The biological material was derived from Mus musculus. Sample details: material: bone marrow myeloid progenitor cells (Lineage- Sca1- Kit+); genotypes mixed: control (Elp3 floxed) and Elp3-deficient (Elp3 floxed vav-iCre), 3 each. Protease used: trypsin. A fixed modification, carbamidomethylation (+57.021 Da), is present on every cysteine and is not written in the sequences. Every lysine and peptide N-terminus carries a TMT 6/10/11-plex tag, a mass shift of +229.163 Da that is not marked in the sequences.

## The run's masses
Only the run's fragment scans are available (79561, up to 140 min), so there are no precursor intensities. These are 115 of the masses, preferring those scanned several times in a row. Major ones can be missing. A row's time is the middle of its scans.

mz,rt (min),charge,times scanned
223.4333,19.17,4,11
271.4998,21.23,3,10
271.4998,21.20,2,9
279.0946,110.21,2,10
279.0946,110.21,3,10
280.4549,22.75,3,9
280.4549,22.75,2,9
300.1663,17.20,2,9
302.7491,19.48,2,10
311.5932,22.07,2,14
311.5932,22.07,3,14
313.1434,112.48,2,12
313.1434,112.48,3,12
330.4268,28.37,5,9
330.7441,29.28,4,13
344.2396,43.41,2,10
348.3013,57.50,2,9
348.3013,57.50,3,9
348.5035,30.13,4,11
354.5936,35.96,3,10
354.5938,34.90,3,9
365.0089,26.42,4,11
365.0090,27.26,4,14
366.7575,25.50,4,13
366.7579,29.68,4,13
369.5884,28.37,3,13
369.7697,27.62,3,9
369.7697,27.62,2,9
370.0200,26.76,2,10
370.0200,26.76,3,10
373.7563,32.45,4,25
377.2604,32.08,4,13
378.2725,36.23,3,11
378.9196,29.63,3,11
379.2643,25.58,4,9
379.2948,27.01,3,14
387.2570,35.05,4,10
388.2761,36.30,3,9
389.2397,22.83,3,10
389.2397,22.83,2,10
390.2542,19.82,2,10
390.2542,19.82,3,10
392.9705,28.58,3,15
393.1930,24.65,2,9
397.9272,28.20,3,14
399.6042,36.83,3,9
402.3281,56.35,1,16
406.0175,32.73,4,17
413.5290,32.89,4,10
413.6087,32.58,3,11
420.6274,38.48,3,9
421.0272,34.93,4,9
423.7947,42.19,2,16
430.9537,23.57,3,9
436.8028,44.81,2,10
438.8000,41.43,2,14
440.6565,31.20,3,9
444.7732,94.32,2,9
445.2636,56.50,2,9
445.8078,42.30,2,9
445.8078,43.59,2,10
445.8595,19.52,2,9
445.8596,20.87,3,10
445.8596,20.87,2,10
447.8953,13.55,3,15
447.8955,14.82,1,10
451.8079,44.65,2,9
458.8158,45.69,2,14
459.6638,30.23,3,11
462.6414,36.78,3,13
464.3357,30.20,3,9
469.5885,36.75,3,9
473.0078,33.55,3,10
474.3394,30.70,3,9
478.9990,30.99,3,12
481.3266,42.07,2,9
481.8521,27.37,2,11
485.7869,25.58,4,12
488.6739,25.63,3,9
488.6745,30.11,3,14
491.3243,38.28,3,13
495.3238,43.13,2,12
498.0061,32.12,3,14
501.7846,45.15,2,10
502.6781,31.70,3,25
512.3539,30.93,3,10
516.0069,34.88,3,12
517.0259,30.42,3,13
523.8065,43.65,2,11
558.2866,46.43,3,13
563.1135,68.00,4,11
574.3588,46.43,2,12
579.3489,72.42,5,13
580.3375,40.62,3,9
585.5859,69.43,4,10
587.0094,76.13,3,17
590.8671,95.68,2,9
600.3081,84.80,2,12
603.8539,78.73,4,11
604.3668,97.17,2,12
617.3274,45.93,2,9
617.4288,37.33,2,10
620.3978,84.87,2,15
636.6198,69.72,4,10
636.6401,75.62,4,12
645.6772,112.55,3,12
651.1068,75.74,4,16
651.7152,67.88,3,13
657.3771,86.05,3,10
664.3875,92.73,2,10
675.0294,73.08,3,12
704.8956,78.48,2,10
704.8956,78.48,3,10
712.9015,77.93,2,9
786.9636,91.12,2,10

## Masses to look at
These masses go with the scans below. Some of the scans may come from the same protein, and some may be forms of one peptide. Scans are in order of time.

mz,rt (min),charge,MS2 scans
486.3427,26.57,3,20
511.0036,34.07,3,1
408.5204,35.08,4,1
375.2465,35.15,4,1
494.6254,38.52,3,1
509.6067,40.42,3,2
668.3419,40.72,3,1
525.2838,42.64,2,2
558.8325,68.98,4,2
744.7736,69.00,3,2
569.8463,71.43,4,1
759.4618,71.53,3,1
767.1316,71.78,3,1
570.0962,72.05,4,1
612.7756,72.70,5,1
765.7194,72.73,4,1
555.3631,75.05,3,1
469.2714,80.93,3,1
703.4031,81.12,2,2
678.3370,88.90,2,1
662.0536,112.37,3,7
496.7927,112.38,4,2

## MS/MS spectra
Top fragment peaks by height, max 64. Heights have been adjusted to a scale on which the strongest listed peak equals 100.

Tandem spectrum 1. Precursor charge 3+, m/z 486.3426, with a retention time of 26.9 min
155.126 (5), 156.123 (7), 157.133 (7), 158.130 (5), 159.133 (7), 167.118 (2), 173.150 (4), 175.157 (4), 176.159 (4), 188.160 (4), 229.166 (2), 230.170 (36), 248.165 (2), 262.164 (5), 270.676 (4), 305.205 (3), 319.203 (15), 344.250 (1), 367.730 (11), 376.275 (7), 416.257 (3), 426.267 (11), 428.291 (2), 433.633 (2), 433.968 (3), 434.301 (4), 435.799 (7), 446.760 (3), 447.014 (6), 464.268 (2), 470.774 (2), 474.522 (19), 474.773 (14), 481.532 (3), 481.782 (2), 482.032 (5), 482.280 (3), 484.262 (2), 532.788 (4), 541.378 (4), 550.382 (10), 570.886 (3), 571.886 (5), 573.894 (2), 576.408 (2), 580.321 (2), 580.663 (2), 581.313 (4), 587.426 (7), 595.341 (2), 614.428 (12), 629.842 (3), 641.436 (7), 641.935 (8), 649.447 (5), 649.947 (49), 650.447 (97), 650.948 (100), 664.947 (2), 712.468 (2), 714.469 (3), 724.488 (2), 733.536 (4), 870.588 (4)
ID: no peptide assigned

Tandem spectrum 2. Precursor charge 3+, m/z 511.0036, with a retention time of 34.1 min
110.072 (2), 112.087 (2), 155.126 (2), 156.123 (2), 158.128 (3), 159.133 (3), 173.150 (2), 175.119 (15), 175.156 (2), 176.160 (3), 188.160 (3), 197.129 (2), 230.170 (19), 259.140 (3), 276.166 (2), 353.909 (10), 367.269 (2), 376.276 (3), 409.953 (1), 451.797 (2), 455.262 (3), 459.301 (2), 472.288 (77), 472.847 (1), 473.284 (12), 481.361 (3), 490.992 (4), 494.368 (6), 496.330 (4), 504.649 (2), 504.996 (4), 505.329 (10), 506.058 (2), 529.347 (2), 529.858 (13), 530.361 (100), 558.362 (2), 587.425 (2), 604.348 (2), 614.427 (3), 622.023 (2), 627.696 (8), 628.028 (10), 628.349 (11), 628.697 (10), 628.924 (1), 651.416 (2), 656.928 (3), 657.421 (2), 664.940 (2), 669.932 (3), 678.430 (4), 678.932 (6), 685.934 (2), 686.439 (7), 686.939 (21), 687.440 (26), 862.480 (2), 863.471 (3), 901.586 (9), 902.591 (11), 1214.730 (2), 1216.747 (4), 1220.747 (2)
ID: KKDPVTR
ID confidence: 95%
Protein: Oxysterol-binding protein 1 (Osbp, Q3B7Z2)
Marked peaks: 112.087 [immonium R-NH3]; 175.119 [y1]; 197.129 [internal PV]; 230.170 [whole tag]; 259.140 [y2-NH3]; 276.166 [y2]; 455.262 [y4-NH3]; 472.288 [y4]; 472.847 [b2++]; 504.996 [prec-H2O+++]; 505.329 [prec-NH3+++]; 530.361 [b3++]; 587.425 [b1]

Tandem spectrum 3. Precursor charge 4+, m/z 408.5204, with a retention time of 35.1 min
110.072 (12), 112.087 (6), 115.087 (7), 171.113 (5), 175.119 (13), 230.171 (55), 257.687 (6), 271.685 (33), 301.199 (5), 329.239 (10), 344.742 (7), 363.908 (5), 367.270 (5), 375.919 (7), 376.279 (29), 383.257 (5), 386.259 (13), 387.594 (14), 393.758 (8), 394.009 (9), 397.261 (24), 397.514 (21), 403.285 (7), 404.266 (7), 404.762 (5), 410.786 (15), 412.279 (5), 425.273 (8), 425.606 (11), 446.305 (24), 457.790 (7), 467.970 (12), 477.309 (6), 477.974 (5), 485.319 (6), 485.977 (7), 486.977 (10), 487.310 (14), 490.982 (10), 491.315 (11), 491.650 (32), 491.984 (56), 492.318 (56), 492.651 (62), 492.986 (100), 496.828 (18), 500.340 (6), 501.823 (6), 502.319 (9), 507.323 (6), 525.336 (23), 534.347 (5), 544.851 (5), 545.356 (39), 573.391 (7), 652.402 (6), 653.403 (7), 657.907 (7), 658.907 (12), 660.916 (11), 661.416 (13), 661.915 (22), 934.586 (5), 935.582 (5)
ID: VGRPTASKK
ID confidence: 99%
Protein: Nuclear ubiquitous casein and cyclin-dependent kinase substrate 1 (Nucks1, Q80XU3)
Marked peaks: 112.087 [immonium R-NH3]; 230.171 [whole tag]; 271.685 [b3++]; 329.239 [b1]; 363.908 [y6+++]; 367.270 [y2++]; 376.279 [y1]; 386.259 [b2]; 404.266 [prec-NH3++++]; 410.786 [y3++]; 446.305 [y4++]; 496.828 [y5++]; 525.336 [b3-NH3]; 545.356 [y6++]

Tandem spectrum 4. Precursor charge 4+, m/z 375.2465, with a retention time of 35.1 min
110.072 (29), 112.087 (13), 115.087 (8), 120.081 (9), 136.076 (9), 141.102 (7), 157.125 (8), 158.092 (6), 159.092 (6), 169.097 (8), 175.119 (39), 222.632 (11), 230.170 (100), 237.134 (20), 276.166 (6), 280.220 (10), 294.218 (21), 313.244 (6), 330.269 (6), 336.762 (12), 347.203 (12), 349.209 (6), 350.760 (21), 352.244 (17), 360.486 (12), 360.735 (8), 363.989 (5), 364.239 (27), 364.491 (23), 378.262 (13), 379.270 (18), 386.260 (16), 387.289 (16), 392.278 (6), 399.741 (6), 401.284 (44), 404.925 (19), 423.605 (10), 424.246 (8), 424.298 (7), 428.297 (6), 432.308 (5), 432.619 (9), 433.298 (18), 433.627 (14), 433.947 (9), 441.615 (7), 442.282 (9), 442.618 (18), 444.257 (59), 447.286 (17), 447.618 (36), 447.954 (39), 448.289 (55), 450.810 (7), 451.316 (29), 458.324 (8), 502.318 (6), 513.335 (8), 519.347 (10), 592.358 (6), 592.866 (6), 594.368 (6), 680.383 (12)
ID: KLTPRPATR
ID confidence: 99%
Protein: Nuclear pore complex protein Nup98-Nup96 (Nup98, Q6PFD9)
Marked peaks: 112.087 [immonium R-NH3]; 158.092 [y1-NH3]; 175.119 [y1]; 222.632 [y4++]; 230.170 [whole tag]; 276.166 [y2]; 294.218 [b1++]; 347.203 [y3]; 349.209 [y6++]; 350.760 [b2++]; 352.244 [b5+++]; 392.278 [b3-H2O++]; 401.284 [b3++]; 444.257 [y4]; 519.347 [b5-NH3++]; 680.383 [y6-NH3]

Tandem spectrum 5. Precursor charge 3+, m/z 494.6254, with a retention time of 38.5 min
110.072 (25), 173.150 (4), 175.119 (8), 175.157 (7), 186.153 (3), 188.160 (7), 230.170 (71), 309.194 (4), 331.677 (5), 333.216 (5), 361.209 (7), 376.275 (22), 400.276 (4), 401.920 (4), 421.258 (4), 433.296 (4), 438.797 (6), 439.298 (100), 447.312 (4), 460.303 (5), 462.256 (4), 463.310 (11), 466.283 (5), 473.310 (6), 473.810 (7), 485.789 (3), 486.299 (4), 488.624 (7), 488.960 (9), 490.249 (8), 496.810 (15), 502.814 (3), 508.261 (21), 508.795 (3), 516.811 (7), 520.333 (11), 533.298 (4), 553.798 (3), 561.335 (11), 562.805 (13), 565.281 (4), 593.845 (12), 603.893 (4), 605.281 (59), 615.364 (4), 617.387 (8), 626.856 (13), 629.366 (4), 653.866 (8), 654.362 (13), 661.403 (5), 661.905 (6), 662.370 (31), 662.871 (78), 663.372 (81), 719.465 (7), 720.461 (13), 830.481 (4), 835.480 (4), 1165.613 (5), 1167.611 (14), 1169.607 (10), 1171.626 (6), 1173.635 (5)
ID: MEN(+0.98)GKSK
ID confidence: 95%
Protein: Heterogeneous nuclear ribonucleoprotein M (Hnrnpm, Q9D0E1) (or a close relative)
Marked peaks: 230.170 [whole tag]; 333.216 [a1]; 361.209 [b1]; 376.275 [y1]; 439.298 [y4++]; 462.256 [a2]; 463.310 [y2]; 488.624 [prec-H2O+++]; 488.960 [prec-H2O+++ iso1]; 490.249 [b2]; 496.810 [y5++]; 553.798 [b6++]; 561.335 [y6++]; 605.281 [b3]

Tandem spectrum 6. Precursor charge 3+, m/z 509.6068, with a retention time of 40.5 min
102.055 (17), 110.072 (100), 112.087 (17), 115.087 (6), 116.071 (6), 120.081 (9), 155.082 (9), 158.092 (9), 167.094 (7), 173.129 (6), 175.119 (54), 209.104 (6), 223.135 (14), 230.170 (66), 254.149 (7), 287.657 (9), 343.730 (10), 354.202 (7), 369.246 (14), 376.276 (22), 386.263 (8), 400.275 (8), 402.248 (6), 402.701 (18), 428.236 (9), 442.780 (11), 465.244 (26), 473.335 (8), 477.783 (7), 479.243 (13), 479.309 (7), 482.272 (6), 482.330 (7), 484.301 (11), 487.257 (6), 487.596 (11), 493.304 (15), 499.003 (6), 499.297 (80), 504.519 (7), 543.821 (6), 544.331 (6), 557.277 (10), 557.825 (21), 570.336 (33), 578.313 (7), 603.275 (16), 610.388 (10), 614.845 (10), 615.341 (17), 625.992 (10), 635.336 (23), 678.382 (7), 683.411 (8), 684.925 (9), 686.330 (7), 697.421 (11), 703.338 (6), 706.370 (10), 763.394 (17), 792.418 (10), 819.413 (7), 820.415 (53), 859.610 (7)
ID: GSFGGAGGHAPGVAR
ID confidence: 99%
Protein: Heterogeneous nuclear ribonucleoprotein M (Hnrnpm, Q9D0E1)
Marked peaks: 110.072 [immonium H]; 112.087 [immonium R-NH3]; 120.081 [immonium F]; 155.082 [internal PG]; 158.092 [y1-NH3]; 175.119 [y1]; 209.104 [internal HA]; 230.170 [whole tag]; 254.149 [internal PGV]; 354.202 [y7++]; 402.248 [y4]; 479.243 [b9++]; 482.272 [y5-NH3]; 499.297 [y5]; 570.336 [y6]; 578.313 [b4]; 635.336 [b5]; 678.382 [a6]; 706.370 [b6]; 763.394 [b7]; 792.418 [a8]; 820.415 [b8]

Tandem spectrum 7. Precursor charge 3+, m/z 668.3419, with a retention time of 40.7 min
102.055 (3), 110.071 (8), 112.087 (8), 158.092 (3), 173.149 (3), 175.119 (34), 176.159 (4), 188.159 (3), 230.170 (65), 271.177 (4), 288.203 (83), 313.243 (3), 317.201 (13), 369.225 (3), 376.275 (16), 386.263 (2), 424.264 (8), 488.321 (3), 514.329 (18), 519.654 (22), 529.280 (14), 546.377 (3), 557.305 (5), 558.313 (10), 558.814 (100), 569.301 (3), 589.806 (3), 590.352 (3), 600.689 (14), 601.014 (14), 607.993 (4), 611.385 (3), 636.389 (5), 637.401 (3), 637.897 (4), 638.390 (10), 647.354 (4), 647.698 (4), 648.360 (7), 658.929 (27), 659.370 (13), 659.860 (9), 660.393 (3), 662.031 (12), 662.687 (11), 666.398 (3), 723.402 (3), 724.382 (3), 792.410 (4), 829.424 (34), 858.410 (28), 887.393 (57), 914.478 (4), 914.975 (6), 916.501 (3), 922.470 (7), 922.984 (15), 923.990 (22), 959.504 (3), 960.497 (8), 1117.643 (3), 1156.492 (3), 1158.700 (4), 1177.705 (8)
ID: SPDNEDPGDSKDIR
ID confidence: 90%
Protein: Golgi phosphoprotein 3-like (Golph3l, Q8R088)
Marked peaks: 102.055 [immonium E]; 112.087 [immonium R-NH3]; 158.092 [y1-NH3]; 175.119 [y1]; 230.170 [whole tag]; 271.177 [y2-NH3]; 288.203 [y2]; 317.201 [b1]; 386.263 [a2]; 424.264 [y5++]; 529.280 [b3]; 558.814 [y8++]; 829.424 [internal PGDSKD]; 858.410 [b12++]; 887.393 [b6]; 1156.492 [b9]

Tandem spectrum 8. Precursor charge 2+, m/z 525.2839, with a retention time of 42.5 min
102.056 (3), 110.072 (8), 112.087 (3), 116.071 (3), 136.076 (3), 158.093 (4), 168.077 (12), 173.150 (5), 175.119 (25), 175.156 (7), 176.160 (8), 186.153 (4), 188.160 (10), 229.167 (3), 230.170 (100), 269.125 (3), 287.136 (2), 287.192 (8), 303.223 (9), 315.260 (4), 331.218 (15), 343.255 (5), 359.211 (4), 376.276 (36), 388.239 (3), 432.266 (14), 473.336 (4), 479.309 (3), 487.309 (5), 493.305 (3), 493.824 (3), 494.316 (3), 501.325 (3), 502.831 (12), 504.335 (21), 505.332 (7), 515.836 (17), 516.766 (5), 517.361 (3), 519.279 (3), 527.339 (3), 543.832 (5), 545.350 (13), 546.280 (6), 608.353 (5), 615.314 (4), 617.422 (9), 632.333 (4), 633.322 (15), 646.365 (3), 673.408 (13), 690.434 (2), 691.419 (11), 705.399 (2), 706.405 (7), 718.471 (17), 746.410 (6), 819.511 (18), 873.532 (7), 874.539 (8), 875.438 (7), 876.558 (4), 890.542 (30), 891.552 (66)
ID: GMGASLER
ID confidence: 85%
Protein: Heterogeneous nuclear ribonucleoprotein M (Hnrnpm, Q9D0E1)
Marked peaks: 102.056 [immonium E]; 112.087 [immonium R-NH3]; 158.093 [y1-NH3]; 175.119 [y1]; 230.170 [whole tag]; 287.136 [y2-NH3]; 287.192 [b1]; 516.766 [prec-NH3++]; 546.280 [b4]; 615.314 [b5-H2O]; 632.333 [y6]; 633.322 [b5]; 746.410 [b6]; 875.438 [b7]

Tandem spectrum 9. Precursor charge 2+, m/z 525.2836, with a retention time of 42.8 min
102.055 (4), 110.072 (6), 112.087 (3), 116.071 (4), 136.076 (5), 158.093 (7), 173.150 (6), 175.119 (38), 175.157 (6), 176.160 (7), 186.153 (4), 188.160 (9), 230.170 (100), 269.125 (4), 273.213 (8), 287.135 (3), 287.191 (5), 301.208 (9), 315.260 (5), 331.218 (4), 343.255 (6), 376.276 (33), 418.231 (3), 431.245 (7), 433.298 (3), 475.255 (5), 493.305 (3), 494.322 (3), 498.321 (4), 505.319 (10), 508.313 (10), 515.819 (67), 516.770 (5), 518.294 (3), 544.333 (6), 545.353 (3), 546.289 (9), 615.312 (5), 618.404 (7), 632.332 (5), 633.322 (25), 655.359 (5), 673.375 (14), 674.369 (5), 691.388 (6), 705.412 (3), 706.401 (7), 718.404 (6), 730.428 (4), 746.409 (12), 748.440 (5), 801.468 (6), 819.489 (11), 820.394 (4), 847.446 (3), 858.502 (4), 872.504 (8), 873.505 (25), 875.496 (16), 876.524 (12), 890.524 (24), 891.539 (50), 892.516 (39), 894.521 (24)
The same precursor as scan 8 and at about the same time. The peaks in common include that scan's b1, b4, b5, b6, y1 and y6.
ID: GMGASLER
ID confidence: 99%
Protein: Heterogeneous nuclear ribonucleoprotein M (Hnrnpm, Q9D0E1)
Marked peaks: 102.055 [immonium E]; 112.087 [immonium R-NH3]; 158.093 [y1-NH3]; 175.119 [y1]; 230.170 [whole tag]; 287.135 [y2-NH3]; 287.191 [b1]; 418.231 [b2]; 475.255 [b3]; 516.770 [prec-NH3++]; 518.294 [a4]; 546.289 [b4]; 615.312 [b5-H2O]; 632.332 [y6]; 633.322 [b5]; 746.409 [b6]

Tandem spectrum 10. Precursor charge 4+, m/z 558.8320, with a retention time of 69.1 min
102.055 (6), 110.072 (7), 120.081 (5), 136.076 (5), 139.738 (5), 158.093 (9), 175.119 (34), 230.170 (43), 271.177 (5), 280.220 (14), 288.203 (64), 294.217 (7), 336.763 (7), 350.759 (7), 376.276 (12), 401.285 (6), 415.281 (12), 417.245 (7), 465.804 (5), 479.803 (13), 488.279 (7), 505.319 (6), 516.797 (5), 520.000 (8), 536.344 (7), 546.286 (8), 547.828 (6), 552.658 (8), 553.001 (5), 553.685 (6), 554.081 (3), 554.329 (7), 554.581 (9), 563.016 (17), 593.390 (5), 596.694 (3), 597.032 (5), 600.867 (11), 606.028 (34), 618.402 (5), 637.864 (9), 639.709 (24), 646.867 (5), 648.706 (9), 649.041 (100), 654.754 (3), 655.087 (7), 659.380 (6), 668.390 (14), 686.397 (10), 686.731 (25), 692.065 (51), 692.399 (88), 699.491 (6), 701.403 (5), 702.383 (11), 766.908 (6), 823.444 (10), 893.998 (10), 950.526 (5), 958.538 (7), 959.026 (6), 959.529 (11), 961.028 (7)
ID: KLEELEKEEELR
ID confidence: 99%
Protein: GTP-binding protein 4 (Gtpbp4, Q99ME9)
Marked peaks: 102.055 [immonium E]; 158.093 [y1-NH3]; 175.119 [y1]; 230.170 [whole tag]; 271.177 [y2-NH3]; 288.203 [y2]; 294.217 [b1++]; 350.759 [b2++]; 415.281 [b3++]; 417.245 [y3]; 479.803 [b4++]; 516.797 [y6++]; 520.000 [b7+++]; 536.344 [b5++]; 546.286 [y4]; 554.329 [prec-H2O++++]; 554.581 [prec-NH3++++]; 563.016 [b8+++]; 600.867 [b6++]; 606.028 [b9+++]; 637.864 [y8++]; 649.041 [b10+++]; 686.731 [b11+++]; 702.383 [y9++]; 766.908 [y10++]; 823.444 [y11++]

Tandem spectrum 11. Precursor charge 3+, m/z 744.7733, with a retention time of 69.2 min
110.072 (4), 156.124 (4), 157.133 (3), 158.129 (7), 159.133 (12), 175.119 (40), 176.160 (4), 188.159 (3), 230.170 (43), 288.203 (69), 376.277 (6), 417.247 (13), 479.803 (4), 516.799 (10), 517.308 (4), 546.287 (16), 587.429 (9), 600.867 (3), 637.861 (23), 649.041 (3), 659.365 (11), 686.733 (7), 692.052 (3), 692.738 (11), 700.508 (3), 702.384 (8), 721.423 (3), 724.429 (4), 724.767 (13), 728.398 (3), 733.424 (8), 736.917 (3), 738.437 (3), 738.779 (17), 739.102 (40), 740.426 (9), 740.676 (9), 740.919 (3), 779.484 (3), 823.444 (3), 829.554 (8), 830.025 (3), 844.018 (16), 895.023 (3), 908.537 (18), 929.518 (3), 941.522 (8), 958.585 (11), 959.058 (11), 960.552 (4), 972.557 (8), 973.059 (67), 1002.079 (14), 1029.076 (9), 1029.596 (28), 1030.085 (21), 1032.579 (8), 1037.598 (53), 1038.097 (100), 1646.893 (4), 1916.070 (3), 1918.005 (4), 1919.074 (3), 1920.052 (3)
Same neutral mass as scan 10, at another charge and at about the same time. The peaks in common include scan 10's y1, y2, y3, y4, y6++, y8++, y9++ and y11++.
ID: KLEELEKEEELR
ID confidence: 99%
Protein: GTP-binding protein 4 (Gtpbp4, Q99ME9)
Marked peaks: 175.119 [y1]; 230.170 [whole tag]; 288.203 [y2]; 417.247 [y3]; 479.803 [b4++]; 516.799 [y6++]; 546.287 [y4]; 587.429 [b1]; 600.867 [b6++]; 637.861 [y8++]; 700.508 [b2]; 702.384 [y9++]; 738.779 [prec-H2O+++]; 739.102 [prec-NH3+++]; 779.484 [b7++]; 823.444 [y11++]; 829.554 [b3]; 844.018 [b8++]; 908.537 [b9++]; 958.585 [b4]; 973.059 [b10++]; 1029.596 [b11++]; 1032.579 [y6]

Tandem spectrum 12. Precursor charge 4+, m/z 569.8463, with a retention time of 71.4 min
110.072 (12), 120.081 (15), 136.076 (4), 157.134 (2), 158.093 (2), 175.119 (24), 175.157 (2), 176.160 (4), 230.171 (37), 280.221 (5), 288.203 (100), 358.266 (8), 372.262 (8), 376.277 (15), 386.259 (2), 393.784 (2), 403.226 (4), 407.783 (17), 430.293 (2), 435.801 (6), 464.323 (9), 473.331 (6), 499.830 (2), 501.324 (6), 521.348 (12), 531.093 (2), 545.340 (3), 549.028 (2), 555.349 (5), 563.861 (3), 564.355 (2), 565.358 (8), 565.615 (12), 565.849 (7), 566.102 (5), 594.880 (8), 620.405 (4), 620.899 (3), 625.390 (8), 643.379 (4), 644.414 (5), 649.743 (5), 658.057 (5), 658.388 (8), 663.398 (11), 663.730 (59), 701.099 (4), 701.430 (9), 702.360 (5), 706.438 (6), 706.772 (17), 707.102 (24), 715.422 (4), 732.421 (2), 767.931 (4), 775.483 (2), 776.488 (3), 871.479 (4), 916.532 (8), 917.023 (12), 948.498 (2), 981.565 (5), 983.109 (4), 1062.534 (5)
ID: KGVAINFVKNDDIR
ID confidence: 99%
Protein: Eukaryotic initiation factor 4A-III (Eif4a3, Q91VC3)
Marked peaks: 120.081 [immonium F]; 158.093 [y1-NH3]; 175.119 [y1]; 230.171 [whole tag]; 288.203 [y2]; 372.262 [b3++]; 403.226 [y3]; 407.783 [b4++]; 464.323 [b5++]; 521.348 [b6++]; 549.028 [b9+++]; 594.880 [b7++]; 625.390 [b11+++]; 644.414 [b8++]; 663.730 [b12+++]; 701.430 [b13+++]; 702.360 [internal KNDD]

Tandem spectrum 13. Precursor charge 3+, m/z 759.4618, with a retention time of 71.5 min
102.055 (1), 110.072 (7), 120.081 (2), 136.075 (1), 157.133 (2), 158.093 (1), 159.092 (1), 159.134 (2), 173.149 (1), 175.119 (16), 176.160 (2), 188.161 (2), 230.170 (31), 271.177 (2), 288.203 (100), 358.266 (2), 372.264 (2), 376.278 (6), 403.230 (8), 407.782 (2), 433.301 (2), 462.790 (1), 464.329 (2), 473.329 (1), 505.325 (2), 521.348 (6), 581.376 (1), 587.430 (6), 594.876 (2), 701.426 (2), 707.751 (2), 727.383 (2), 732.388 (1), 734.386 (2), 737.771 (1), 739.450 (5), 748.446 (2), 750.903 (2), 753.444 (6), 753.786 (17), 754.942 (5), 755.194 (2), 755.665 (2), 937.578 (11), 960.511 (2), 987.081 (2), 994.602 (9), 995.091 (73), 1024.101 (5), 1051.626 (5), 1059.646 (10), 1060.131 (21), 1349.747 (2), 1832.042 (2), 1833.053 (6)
The same neutral mass as scan 12, at another charge and at about the same time. Recurring here: that scan's b3++, b4++, b5++, b6++, b7++, y1, y2 and y3.
ID: KGVAINFVKNDDIR
ID confidence: 99%
Protein: Eukaryotic initiation factor 4A-III (Eif4a3, Q91VC3)
Marked peaks: 120.081 [immonium F]; 158.093 [y1-NH3]; 175.119 [y1]; 230.170 [whole tag]; 271.177 [y2-NH3]; 288.203 [y2]; 372.264 [b3++]; 403.230 [y3]; 407.782 [b4++]; 464.329 [b5++]; 521.348 [b6++]; 587.430 [b1]; 594.876 [b7++]; 753.786 [prec-NH3+++]; 937.578 [b11++]; 995.091 [b12++]; 1051.626 [b13++]; 1349.747 [y9]

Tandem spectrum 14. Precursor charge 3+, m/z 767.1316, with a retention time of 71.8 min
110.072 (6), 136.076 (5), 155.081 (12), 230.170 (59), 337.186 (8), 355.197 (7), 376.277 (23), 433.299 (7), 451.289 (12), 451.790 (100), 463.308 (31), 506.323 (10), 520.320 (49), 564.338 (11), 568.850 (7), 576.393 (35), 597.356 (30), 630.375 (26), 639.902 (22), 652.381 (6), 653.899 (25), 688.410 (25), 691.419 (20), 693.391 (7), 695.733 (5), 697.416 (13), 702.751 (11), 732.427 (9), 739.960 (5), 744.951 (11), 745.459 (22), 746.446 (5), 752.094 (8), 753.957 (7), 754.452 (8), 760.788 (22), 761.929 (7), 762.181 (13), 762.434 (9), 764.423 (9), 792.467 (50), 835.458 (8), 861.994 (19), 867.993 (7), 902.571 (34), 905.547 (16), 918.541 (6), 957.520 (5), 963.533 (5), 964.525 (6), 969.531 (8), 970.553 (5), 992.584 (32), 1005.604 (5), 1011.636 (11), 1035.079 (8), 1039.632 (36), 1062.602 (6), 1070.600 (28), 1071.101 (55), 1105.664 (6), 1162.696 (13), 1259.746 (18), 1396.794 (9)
ID: IKSDHPGISITDLSK selected as M+1
ID confidence: 99%
Protein: FACT complex subunit SSRP1 (Ssrp1, Q08943)
Marked peaks: 110.072 [immonium H]; 155.081 [internal PG]; 230.170 [whole tag]; 355.197 [internal PGIS]; 376.277 [y1]; 451.790 [b4++]; 463.308 [y2]; 520.320 [b5++]; 568.850 [b6++]; 576.393 [y3]; 597.356 [b7++]; 630.375 [y10++]; 653.899 [b8++]; 688.410 [b9-H2O++]; 691.419 [y4]; 697.416 [b9++]; 744.951 [b10-H2O++]; 745.459 [b10-H2O++ iso1]; 753.957 [b10++]; 754.452 [b10++ iso1]; 760.788 [prec-H2O+++]; 792.467 [y5]; 861.994 [b12++]; 902.571 [b4]; 905.547 [y6]; 918.541 [b13++]; 992.584 [y7]; 1011.636 [a5]; 1039.632 [b5]; 1105.664 [y8]; 1162.696 [y9]; 1259.746 [y10]; 1396.794 [y11]

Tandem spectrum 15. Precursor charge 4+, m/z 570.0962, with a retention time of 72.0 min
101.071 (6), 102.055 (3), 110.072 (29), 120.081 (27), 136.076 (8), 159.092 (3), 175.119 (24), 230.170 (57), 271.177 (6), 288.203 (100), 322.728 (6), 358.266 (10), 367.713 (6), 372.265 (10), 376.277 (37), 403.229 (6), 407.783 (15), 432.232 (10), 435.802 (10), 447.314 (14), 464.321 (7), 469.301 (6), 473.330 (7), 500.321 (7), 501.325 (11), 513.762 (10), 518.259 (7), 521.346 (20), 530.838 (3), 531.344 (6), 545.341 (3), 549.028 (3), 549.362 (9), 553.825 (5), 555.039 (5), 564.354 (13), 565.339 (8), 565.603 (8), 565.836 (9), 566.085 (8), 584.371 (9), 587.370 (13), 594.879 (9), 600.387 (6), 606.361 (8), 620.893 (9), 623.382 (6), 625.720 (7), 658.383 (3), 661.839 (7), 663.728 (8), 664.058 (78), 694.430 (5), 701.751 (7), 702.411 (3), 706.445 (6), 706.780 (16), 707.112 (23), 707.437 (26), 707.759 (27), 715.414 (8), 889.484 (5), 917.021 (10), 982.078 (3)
Compared with scan 13, the neutral mass is about 0.99 Da heavier. The peaks in common include scan 13's b3++, b4++, b5++, b6++, b7++, y1, y2 and y3.
ID: KGVAINFVKN(+0.98)DDIR
ID confidence: 55%
Lower-ranked matches: KGVAINFVKNDDIR selected as M+1, 40%
Either deamidation, or the instrument picked a heavier isotope.
Protein: Eukaryotic initiation factor 4A-III (Eif4a3, Q91VC3)
Marked peaks for the first candidate: 120.081 [immonium F]; 175.119 [y1]; 230.170 [whole tag]; 271.177 [y2-NH3]; 288.203 [y2]; 322.728 [b2++]; 372.265 [b3++]; 403.229 [y3]; 407.783 [b4++]; 464.321 [b5++]; 518.259 [y4]; 521.346 [b6++]; 549.028 [b9+++]; 565.836 [prec-NH3++++]; 566.085 [prec-NH3++++ iso1]; 587.370 [b10+++]; 594.879 [b7++]; 625.720 [b11+++]; 664.058 [b12+++]; 701.751 [b13+++]

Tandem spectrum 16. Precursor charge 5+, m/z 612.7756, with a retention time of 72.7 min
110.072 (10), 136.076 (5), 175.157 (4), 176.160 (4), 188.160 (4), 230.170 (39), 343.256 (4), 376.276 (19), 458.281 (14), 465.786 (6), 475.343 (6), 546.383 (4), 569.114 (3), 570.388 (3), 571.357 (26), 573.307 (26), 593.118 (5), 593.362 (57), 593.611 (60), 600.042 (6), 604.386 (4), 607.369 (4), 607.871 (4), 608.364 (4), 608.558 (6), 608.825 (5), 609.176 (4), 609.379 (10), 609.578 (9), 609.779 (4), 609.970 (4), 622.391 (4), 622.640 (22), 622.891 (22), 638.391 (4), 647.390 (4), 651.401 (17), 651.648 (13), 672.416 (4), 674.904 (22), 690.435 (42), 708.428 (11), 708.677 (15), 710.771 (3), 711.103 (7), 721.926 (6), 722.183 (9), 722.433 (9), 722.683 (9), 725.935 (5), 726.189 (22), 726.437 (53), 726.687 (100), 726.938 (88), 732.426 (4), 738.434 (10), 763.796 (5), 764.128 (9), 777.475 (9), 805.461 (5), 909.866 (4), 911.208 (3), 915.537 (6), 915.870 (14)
ID: IDDKPVKIDKWDGSAVK
ID confidence: 99%
Protein: Signal peptidase complex subunit 2 (Spcs2, Q9CYN2)
Marked peaks: 230.170 [whole tag]; 343.256 [b1]; 376.276 [y1]; 458.281 [b2]; 465.786 [b4++]; 475.343 [y2]; 546.383 [y3]; 571.357 [b9+++]; 573.307 [b3]; 609.176 [prec-H2O^5]; 609.379 [prec-H2O^5 iso1]; 609.578 [prec-H2O^5 iso2]; 609.779 [prec-H2O^5 iso3]; 674.904 [y8++]; 690.435 [y5]; 710.771 [y13+++]; 711.103 [y13+++ iso1]; 805.461 [y6]

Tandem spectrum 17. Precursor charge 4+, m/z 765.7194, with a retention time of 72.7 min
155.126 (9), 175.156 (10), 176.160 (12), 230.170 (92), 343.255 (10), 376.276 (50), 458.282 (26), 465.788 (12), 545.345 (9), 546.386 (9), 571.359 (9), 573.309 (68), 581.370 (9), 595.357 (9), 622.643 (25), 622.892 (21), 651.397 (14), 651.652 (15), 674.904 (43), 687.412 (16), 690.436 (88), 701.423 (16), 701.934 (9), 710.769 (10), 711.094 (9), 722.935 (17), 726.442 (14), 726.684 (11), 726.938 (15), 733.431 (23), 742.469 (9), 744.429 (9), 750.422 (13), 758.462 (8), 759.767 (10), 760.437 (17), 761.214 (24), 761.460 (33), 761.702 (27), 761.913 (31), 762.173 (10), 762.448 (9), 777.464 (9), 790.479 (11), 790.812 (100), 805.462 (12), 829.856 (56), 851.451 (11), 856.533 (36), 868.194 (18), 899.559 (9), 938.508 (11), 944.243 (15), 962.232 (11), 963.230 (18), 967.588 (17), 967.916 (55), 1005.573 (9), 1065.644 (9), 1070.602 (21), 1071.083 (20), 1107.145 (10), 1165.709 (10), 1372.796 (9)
The same neutral mass as scan 16, in a different charge state and at about the same time. Shared peaks include scan 16's b4++, b9+++, y1, y3, y5, y6, y8++ and y13+++.
ID: IDDKPVKIDKWDGSAVK
ID confidence: 99%
Protein: Signal peptidase complex subunit 2 (Spcs2, Q9CYN2)
Marked peaks: 230.170 [whole tag]; 343.255 [b1]; 376.276 [y1]; 458.282 [b2]; 465.788 [b4++]; 546.386 [y3]; 571.359 [b9+++]; 573.309 [b3]; 622.643 [y14++++]; 622.892 [y14++++ iso1]; 651.397 [y15++++]; 651.652 [y15++++ iso1]; 674.904 [y8++]; 690.436 [y5]; 710.769 [y13+++]; 761.214 [prec-H2O++++]; 761.460 [prec-NH3++++]; 790.812 [b12+++]; 805.462 [y6]; 829.856 [y14+++]; 856.533 [b9++]; 868.194 [y15+++]; 967.588 [y11++]; 1065.644 [y13++]

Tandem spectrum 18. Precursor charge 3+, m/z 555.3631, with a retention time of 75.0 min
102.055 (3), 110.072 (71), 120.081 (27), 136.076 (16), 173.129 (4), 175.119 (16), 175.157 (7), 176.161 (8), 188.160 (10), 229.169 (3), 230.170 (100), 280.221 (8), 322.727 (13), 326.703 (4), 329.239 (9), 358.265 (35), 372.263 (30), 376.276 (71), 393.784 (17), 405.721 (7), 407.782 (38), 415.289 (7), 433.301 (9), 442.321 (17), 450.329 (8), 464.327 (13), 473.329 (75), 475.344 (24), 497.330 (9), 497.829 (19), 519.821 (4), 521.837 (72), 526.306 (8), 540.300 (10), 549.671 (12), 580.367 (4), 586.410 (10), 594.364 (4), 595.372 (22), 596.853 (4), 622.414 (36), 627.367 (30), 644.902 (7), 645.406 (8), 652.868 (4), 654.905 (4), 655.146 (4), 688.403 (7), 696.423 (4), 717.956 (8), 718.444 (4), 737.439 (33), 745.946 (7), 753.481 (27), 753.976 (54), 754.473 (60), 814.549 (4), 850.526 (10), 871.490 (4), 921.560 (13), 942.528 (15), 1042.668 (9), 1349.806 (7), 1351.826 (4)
Relative to scan 12, this peptide measures about 612.29 Da lighter. The peaks in common include scan 12's b3++, b4++ and b5++.
ID: KGVAIN(+0.98)FVK
ID confidence: 99%
Protein: Eukaryotic initiation factor 4A-III (Eif4a3, Q91VC3)
Marked peaks: 120.081 [immonium F]; 230.170 [whole tag]; 322.727 [b2++]; 358.265 [y1-H2O]; 372.263 [b3++]; 376.276 [y1]; 407.782 [b4++]; 464.327 [b5++]; 475.344 [y2]; 521.837 [b6++]; 595.372 [b7++]; 622.414 [y3]; 644.902 [b8++]; 645.406 [b8++ iso1]; 737.439 [y4]; 814.549 [b4]; 850.526 [y5]; 921.560 [y6]; 1042.668 [b6]

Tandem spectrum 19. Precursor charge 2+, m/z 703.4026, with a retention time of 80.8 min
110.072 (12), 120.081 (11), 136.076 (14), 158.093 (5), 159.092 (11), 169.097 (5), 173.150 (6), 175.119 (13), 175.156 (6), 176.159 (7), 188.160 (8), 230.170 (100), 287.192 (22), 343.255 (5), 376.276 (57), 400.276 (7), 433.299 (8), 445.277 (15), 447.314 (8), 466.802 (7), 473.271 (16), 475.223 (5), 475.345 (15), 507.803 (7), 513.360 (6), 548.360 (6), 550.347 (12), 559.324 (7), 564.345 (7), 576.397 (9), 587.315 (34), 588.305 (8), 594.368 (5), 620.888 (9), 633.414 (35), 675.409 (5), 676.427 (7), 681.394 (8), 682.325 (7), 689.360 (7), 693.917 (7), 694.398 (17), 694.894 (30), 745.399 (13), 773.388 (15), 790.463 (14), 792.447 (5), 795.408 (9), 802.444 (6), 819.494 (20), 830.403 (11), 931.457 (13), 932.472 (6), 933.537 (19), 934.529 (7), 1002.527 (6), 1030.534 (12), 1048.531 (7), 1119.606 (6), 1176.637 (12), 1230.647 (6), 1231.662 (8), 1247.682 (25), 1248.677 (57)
ID: GWNWGTVK
ID confidence: 99%
Protein: FACT complex subunit SSRP1 (Ssrp1, Q08943)
Marked peaks: 159.092 [immonium W]; 230.170 [whole tag]; 287.192 [b1]; 376.276 [y1]; 445.277 [a2]; 473.271 [b2]; 475.345 [y2]; 559.324 [a3]; 576.397 [y3]; 587.315 [b3]; 633.414 [y4]; 694.398 [prec-H2O++]; 694.894 [prec-NH3++]; 745.399 [a4]; 773.388 [b4]; 819.494 [y5]; 931.457 [b6]; 933.537 [y6]; 1030.534 [b7]; 1119.606 [y7]

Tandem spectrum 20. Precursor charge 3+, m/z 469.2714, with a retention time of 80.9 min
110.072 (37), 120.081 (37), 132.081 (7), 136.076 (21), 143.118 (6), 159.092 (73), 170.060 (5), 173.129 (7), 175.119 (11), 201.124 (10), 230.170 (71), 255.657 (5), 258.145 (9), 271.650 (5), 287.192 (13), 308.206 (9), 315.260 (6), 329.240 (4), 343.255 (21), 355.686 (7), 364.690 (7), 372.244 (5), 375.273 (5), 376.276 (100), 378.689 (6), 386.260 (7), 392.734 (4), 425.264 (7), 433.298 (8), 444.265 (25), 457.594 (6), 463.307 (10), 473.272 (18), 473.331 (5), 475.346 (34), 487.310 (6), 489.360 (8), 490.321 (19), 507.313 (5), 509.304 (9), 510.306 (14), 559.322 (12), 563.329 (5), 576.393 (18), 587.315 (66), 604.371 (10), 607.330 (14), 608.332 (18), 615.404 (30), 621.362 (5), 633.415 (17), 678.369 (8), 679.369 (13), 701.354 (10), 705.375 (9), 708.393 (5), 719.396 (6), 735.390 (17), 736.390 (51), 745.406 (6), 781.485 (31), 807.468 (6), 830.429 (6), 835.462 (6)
Same neutral mass as scan 19, at another charge and at about the same time. The peaks in common include that scan's b1, b2, b3, y1, y2, y3 and y4.
ID: GWNWGTVK
ID confidence: 99%
Protein: FACT complex subunit SSRP1 (Ssrp1, Q08943)
Marked peaks: 159.092 [immonium W]; 230.170 [whole tag]; 258.145 [internal GTV]; 287.192 [b1]; 308.206 [y4-H2O++]; 376.276 [y1]; 473.272 [b2]; 475.346 [y2]; 559.322 [a3]; 576.393 [y3]; 587.315 [b3]; 615.404 [y4-H2O]; 633.415 [y4]

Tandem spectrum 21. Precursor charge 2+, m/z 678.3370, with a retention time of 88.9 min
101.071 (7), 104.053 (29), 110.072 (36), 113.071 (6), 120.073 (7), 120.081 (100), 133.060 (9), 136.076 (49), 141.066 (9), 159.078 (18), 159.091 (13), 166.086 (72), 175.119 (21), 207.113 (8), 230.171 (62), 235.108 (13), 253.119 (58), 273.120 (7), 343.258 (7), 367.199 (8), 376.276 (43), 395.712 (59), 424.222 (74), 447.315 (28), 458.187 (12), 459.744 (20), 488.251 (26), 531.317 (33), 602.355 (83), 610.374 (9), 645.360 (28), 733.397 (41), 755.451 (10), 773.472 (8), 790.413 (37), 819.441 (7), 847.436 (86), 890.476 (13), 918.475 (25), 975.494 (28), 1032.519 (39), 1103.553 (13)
ID: MGLAMGGAGGASF
ID confidence: 99%
Protein: Heterogeneous nuclear ribonucleoprotein M (Hnrnpm, Q9D0E1)
Marked peaks: 104.053 [immonium M]; 120.081 [immonium F]; 141.066 [internal AS-H2O]; 159.078 [internal AS]; 166.086 [y1]; 230.171 [whole tag]; 235.108 [y2-H2O]; 253.119 [y2]; 273.120 [internal GGAS]; 531.317 [b3]; 602.355 [b4]; 733.397 [b5]; 790.413 [b6]; 819.441 [a7]; 847.436 [b7]; 890.476 [a8]; 918.475 [b8]; 975.494 [b9]; 1032.519 [b10]; 1103.553 [b11]

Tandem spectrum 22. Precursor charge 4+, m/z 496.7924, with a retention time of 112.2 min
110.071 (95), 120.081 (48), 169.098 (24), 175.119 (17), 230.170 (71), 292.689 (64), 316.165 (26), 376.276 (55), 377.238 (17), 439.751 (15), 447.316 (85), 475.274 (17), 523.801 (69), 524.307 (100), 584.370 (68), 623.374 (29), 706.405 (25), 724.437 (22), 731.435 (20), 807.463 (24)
ID: FFVTTLPAFFHAK
ID confidence: 99%
Protein: Thioredoxin-related transmembrane protein 4 (Tmx4, Q8C0L0)
Marked peaks: 110.071 [immonium H]; 120.081 [immonium F]; 169.098 [internal PA]; 230.170 [whole tag]; 292.689 [y3++]; 316.165 [internal PAF]; 376.276 [y1]; 377.238 [b1]; 447.316 [y2]; 475.274 [y6++]; 523.801 [y7++]; 524.307 [b2]; 584.370 [y3]; 623.374 [b3]; 706.405 [b4-H2O]; 731.435 [y4]; 807.463 [b5-H2O]

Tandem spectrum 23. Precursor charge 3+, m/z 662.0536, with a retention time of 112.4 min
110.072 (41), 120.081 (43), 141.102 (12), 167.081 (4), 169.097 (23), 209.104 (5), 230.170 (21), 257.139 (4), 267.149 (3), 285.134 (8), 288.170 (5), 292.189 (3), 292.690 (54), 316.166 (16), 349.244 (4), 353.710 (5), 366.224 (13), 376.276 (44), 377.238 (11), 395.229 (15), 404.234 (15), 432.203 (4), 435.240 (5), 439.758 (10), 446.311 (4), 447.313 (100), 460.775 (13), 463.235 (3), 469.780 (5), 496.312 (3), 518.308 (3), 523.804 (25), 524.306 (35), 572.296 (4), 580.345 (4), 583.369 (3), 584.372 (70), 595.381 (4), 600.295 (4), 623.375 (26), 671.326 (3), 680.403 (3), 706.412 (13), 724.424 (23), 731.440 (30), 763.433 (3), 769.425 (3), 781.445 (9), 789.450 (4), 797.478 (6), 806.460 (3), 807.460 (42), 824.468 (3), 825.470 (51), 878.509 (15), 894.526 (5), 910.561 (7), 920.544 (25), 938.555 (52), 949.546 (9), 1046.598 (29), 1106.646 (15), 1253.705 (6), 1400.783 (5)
The same neutral mass as scan 22, in a different charge state and at about the same time. Shared peaks include that scan's b2, b3, y1, y2, y3, y3++, y4 and y7++.
ID: FFVTTLPAFFHAK
ID confidence: 99%
Protein: Thioredoxin-related transmembrane protein 4 (Tmx4, Q8C0L0)
Marked peaks: 110.072 [immonium H]; 120.081 [immonium F]; 141.102 [internal PA-CO]; 169.097 [internal PA]; 209.104 [internal HA]; 230.170 [whole tag]; 257.139 [internal FH-CO]; 285.134 [internal FH]; 292.690 [y3++]; 316.166 [internal PAF]; 349.244 [a1]; 366.224 [y4++]; 376.276 [y1]; 377.238 [b1]; 432.203 [internal FFH]; 439.758 [y5++]; 447.313 [y2]; 463.235 [internal PAFF]; 496.312 [a2]; 523.804 [y7++]; 524.306 [b2]; 580.345 [y8++]; 584.372 [y3]; 595.381 [a3]; 600.295 [internal PAFFH]; 623.375 [b3]; 671.326 [internal PAFFHA]; 706.412 [b4-H2O]; 724.424 [b4]; 731.440 [y4]; 769.425 [b11++]; 797.478 [a5]; 807.460 [b5-H2O]; 825.470 [b5]; 878.509 [y5]; 910.561 [a6]; 920.544 [b6-H2O]; 938.555 [b6]; 949.546 [y6]; 1046.598 [y7]; 1106.646 [b8]; 1253.705 [b9]; 1400.783 [b10]

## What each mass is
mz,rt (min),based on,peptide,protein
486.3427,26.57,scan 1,unassigned,-
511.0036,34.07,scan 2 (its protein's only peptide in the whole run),KKDPVTR,Osbp (rests on one peptide)
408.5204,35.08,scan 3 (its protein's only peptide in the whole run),VGRPTASKK,Nucks1 (rests on one peptide)
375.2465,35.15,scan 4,KLTPRPATR,Nup98
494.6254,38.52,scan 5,MEN(+0.98)GKSK,Hnrnpm (or a close relative)
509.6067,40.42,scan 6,GSFGGAGGHAPGVAR,Hnrnpm
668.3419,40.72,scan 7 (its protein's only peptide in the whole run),SPDNEDPGDSKDIR,Golph3l (rests on one peptide)
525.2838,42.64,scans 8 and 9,GMGASLER,Hnrnpm
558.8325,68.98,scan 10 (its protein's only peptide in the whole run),KLEELEKEEELR,Gtpbp4 (rests on one peptide)
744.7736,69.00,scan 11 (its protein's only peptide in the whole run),KLEELEKEEELR,Gtpbp4 (rests on one peptide)
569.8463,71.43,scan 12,KGVAINFVKNDDIR,Eif4a3
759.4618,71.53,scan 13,KGVAINFVKNDDIR,Eif4a3
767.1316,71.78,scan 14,IKSDHPGISITDLSK selected as M+1,Ssrp1
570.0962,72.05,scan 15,KGVAINFVKN(+0.98)DDIR (uncertain),Eif4a3
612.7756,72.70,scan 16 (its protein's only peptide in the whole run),IDDKPVKIDKWDGSAVK,Spcs2 (rests on one peptide)
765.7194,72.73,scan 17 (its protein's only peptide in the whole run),IDDKPVKIDKWDGSAVK,Spcs2 (rests on one peptide)
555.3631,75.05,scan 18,KGVAIN(+0.98)FVK,Eif4a3
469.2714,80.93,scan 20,GWNWGTVK,Ssrp1
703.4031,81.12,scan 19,GWNWGTVK,Ssrp1
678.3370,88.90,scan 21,MGLAMGGAGGASF,Hnrnpm
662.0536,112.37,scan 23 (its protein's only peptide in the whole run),FFVTTLPAFFHAK,Tmx4 (rests on one peptide)
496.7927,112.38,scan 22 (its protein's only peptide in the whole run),FFVTTLPAFFHAK,Tmx4 (rests on one peptide)

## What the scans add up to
- Scans 5, 6, 8, 9 and 21: 4 peptides of Heterogeneous nuclear ribonucleoprotein M (Hnrnpm, Q9D0E1). These scans cover residues 535-542, 606-618, 635-649 and 685-691 of its 729 residues. 1 of the peptides could also come from a close relative.
- Scans 12, 13, 15 and 18: 2 peptides of Eukaryotic initiation factor 4A-III (Eif4a3, Q91VC3). These scans cover residues 374-387 of its 411 residues.
- Scans 14, 19 and 20: 2 peptides of FACT complex subunit SSRP1 (Ssrp1, Q08943). These scans cover residues 106-113 and 565-579 of its 708 residues.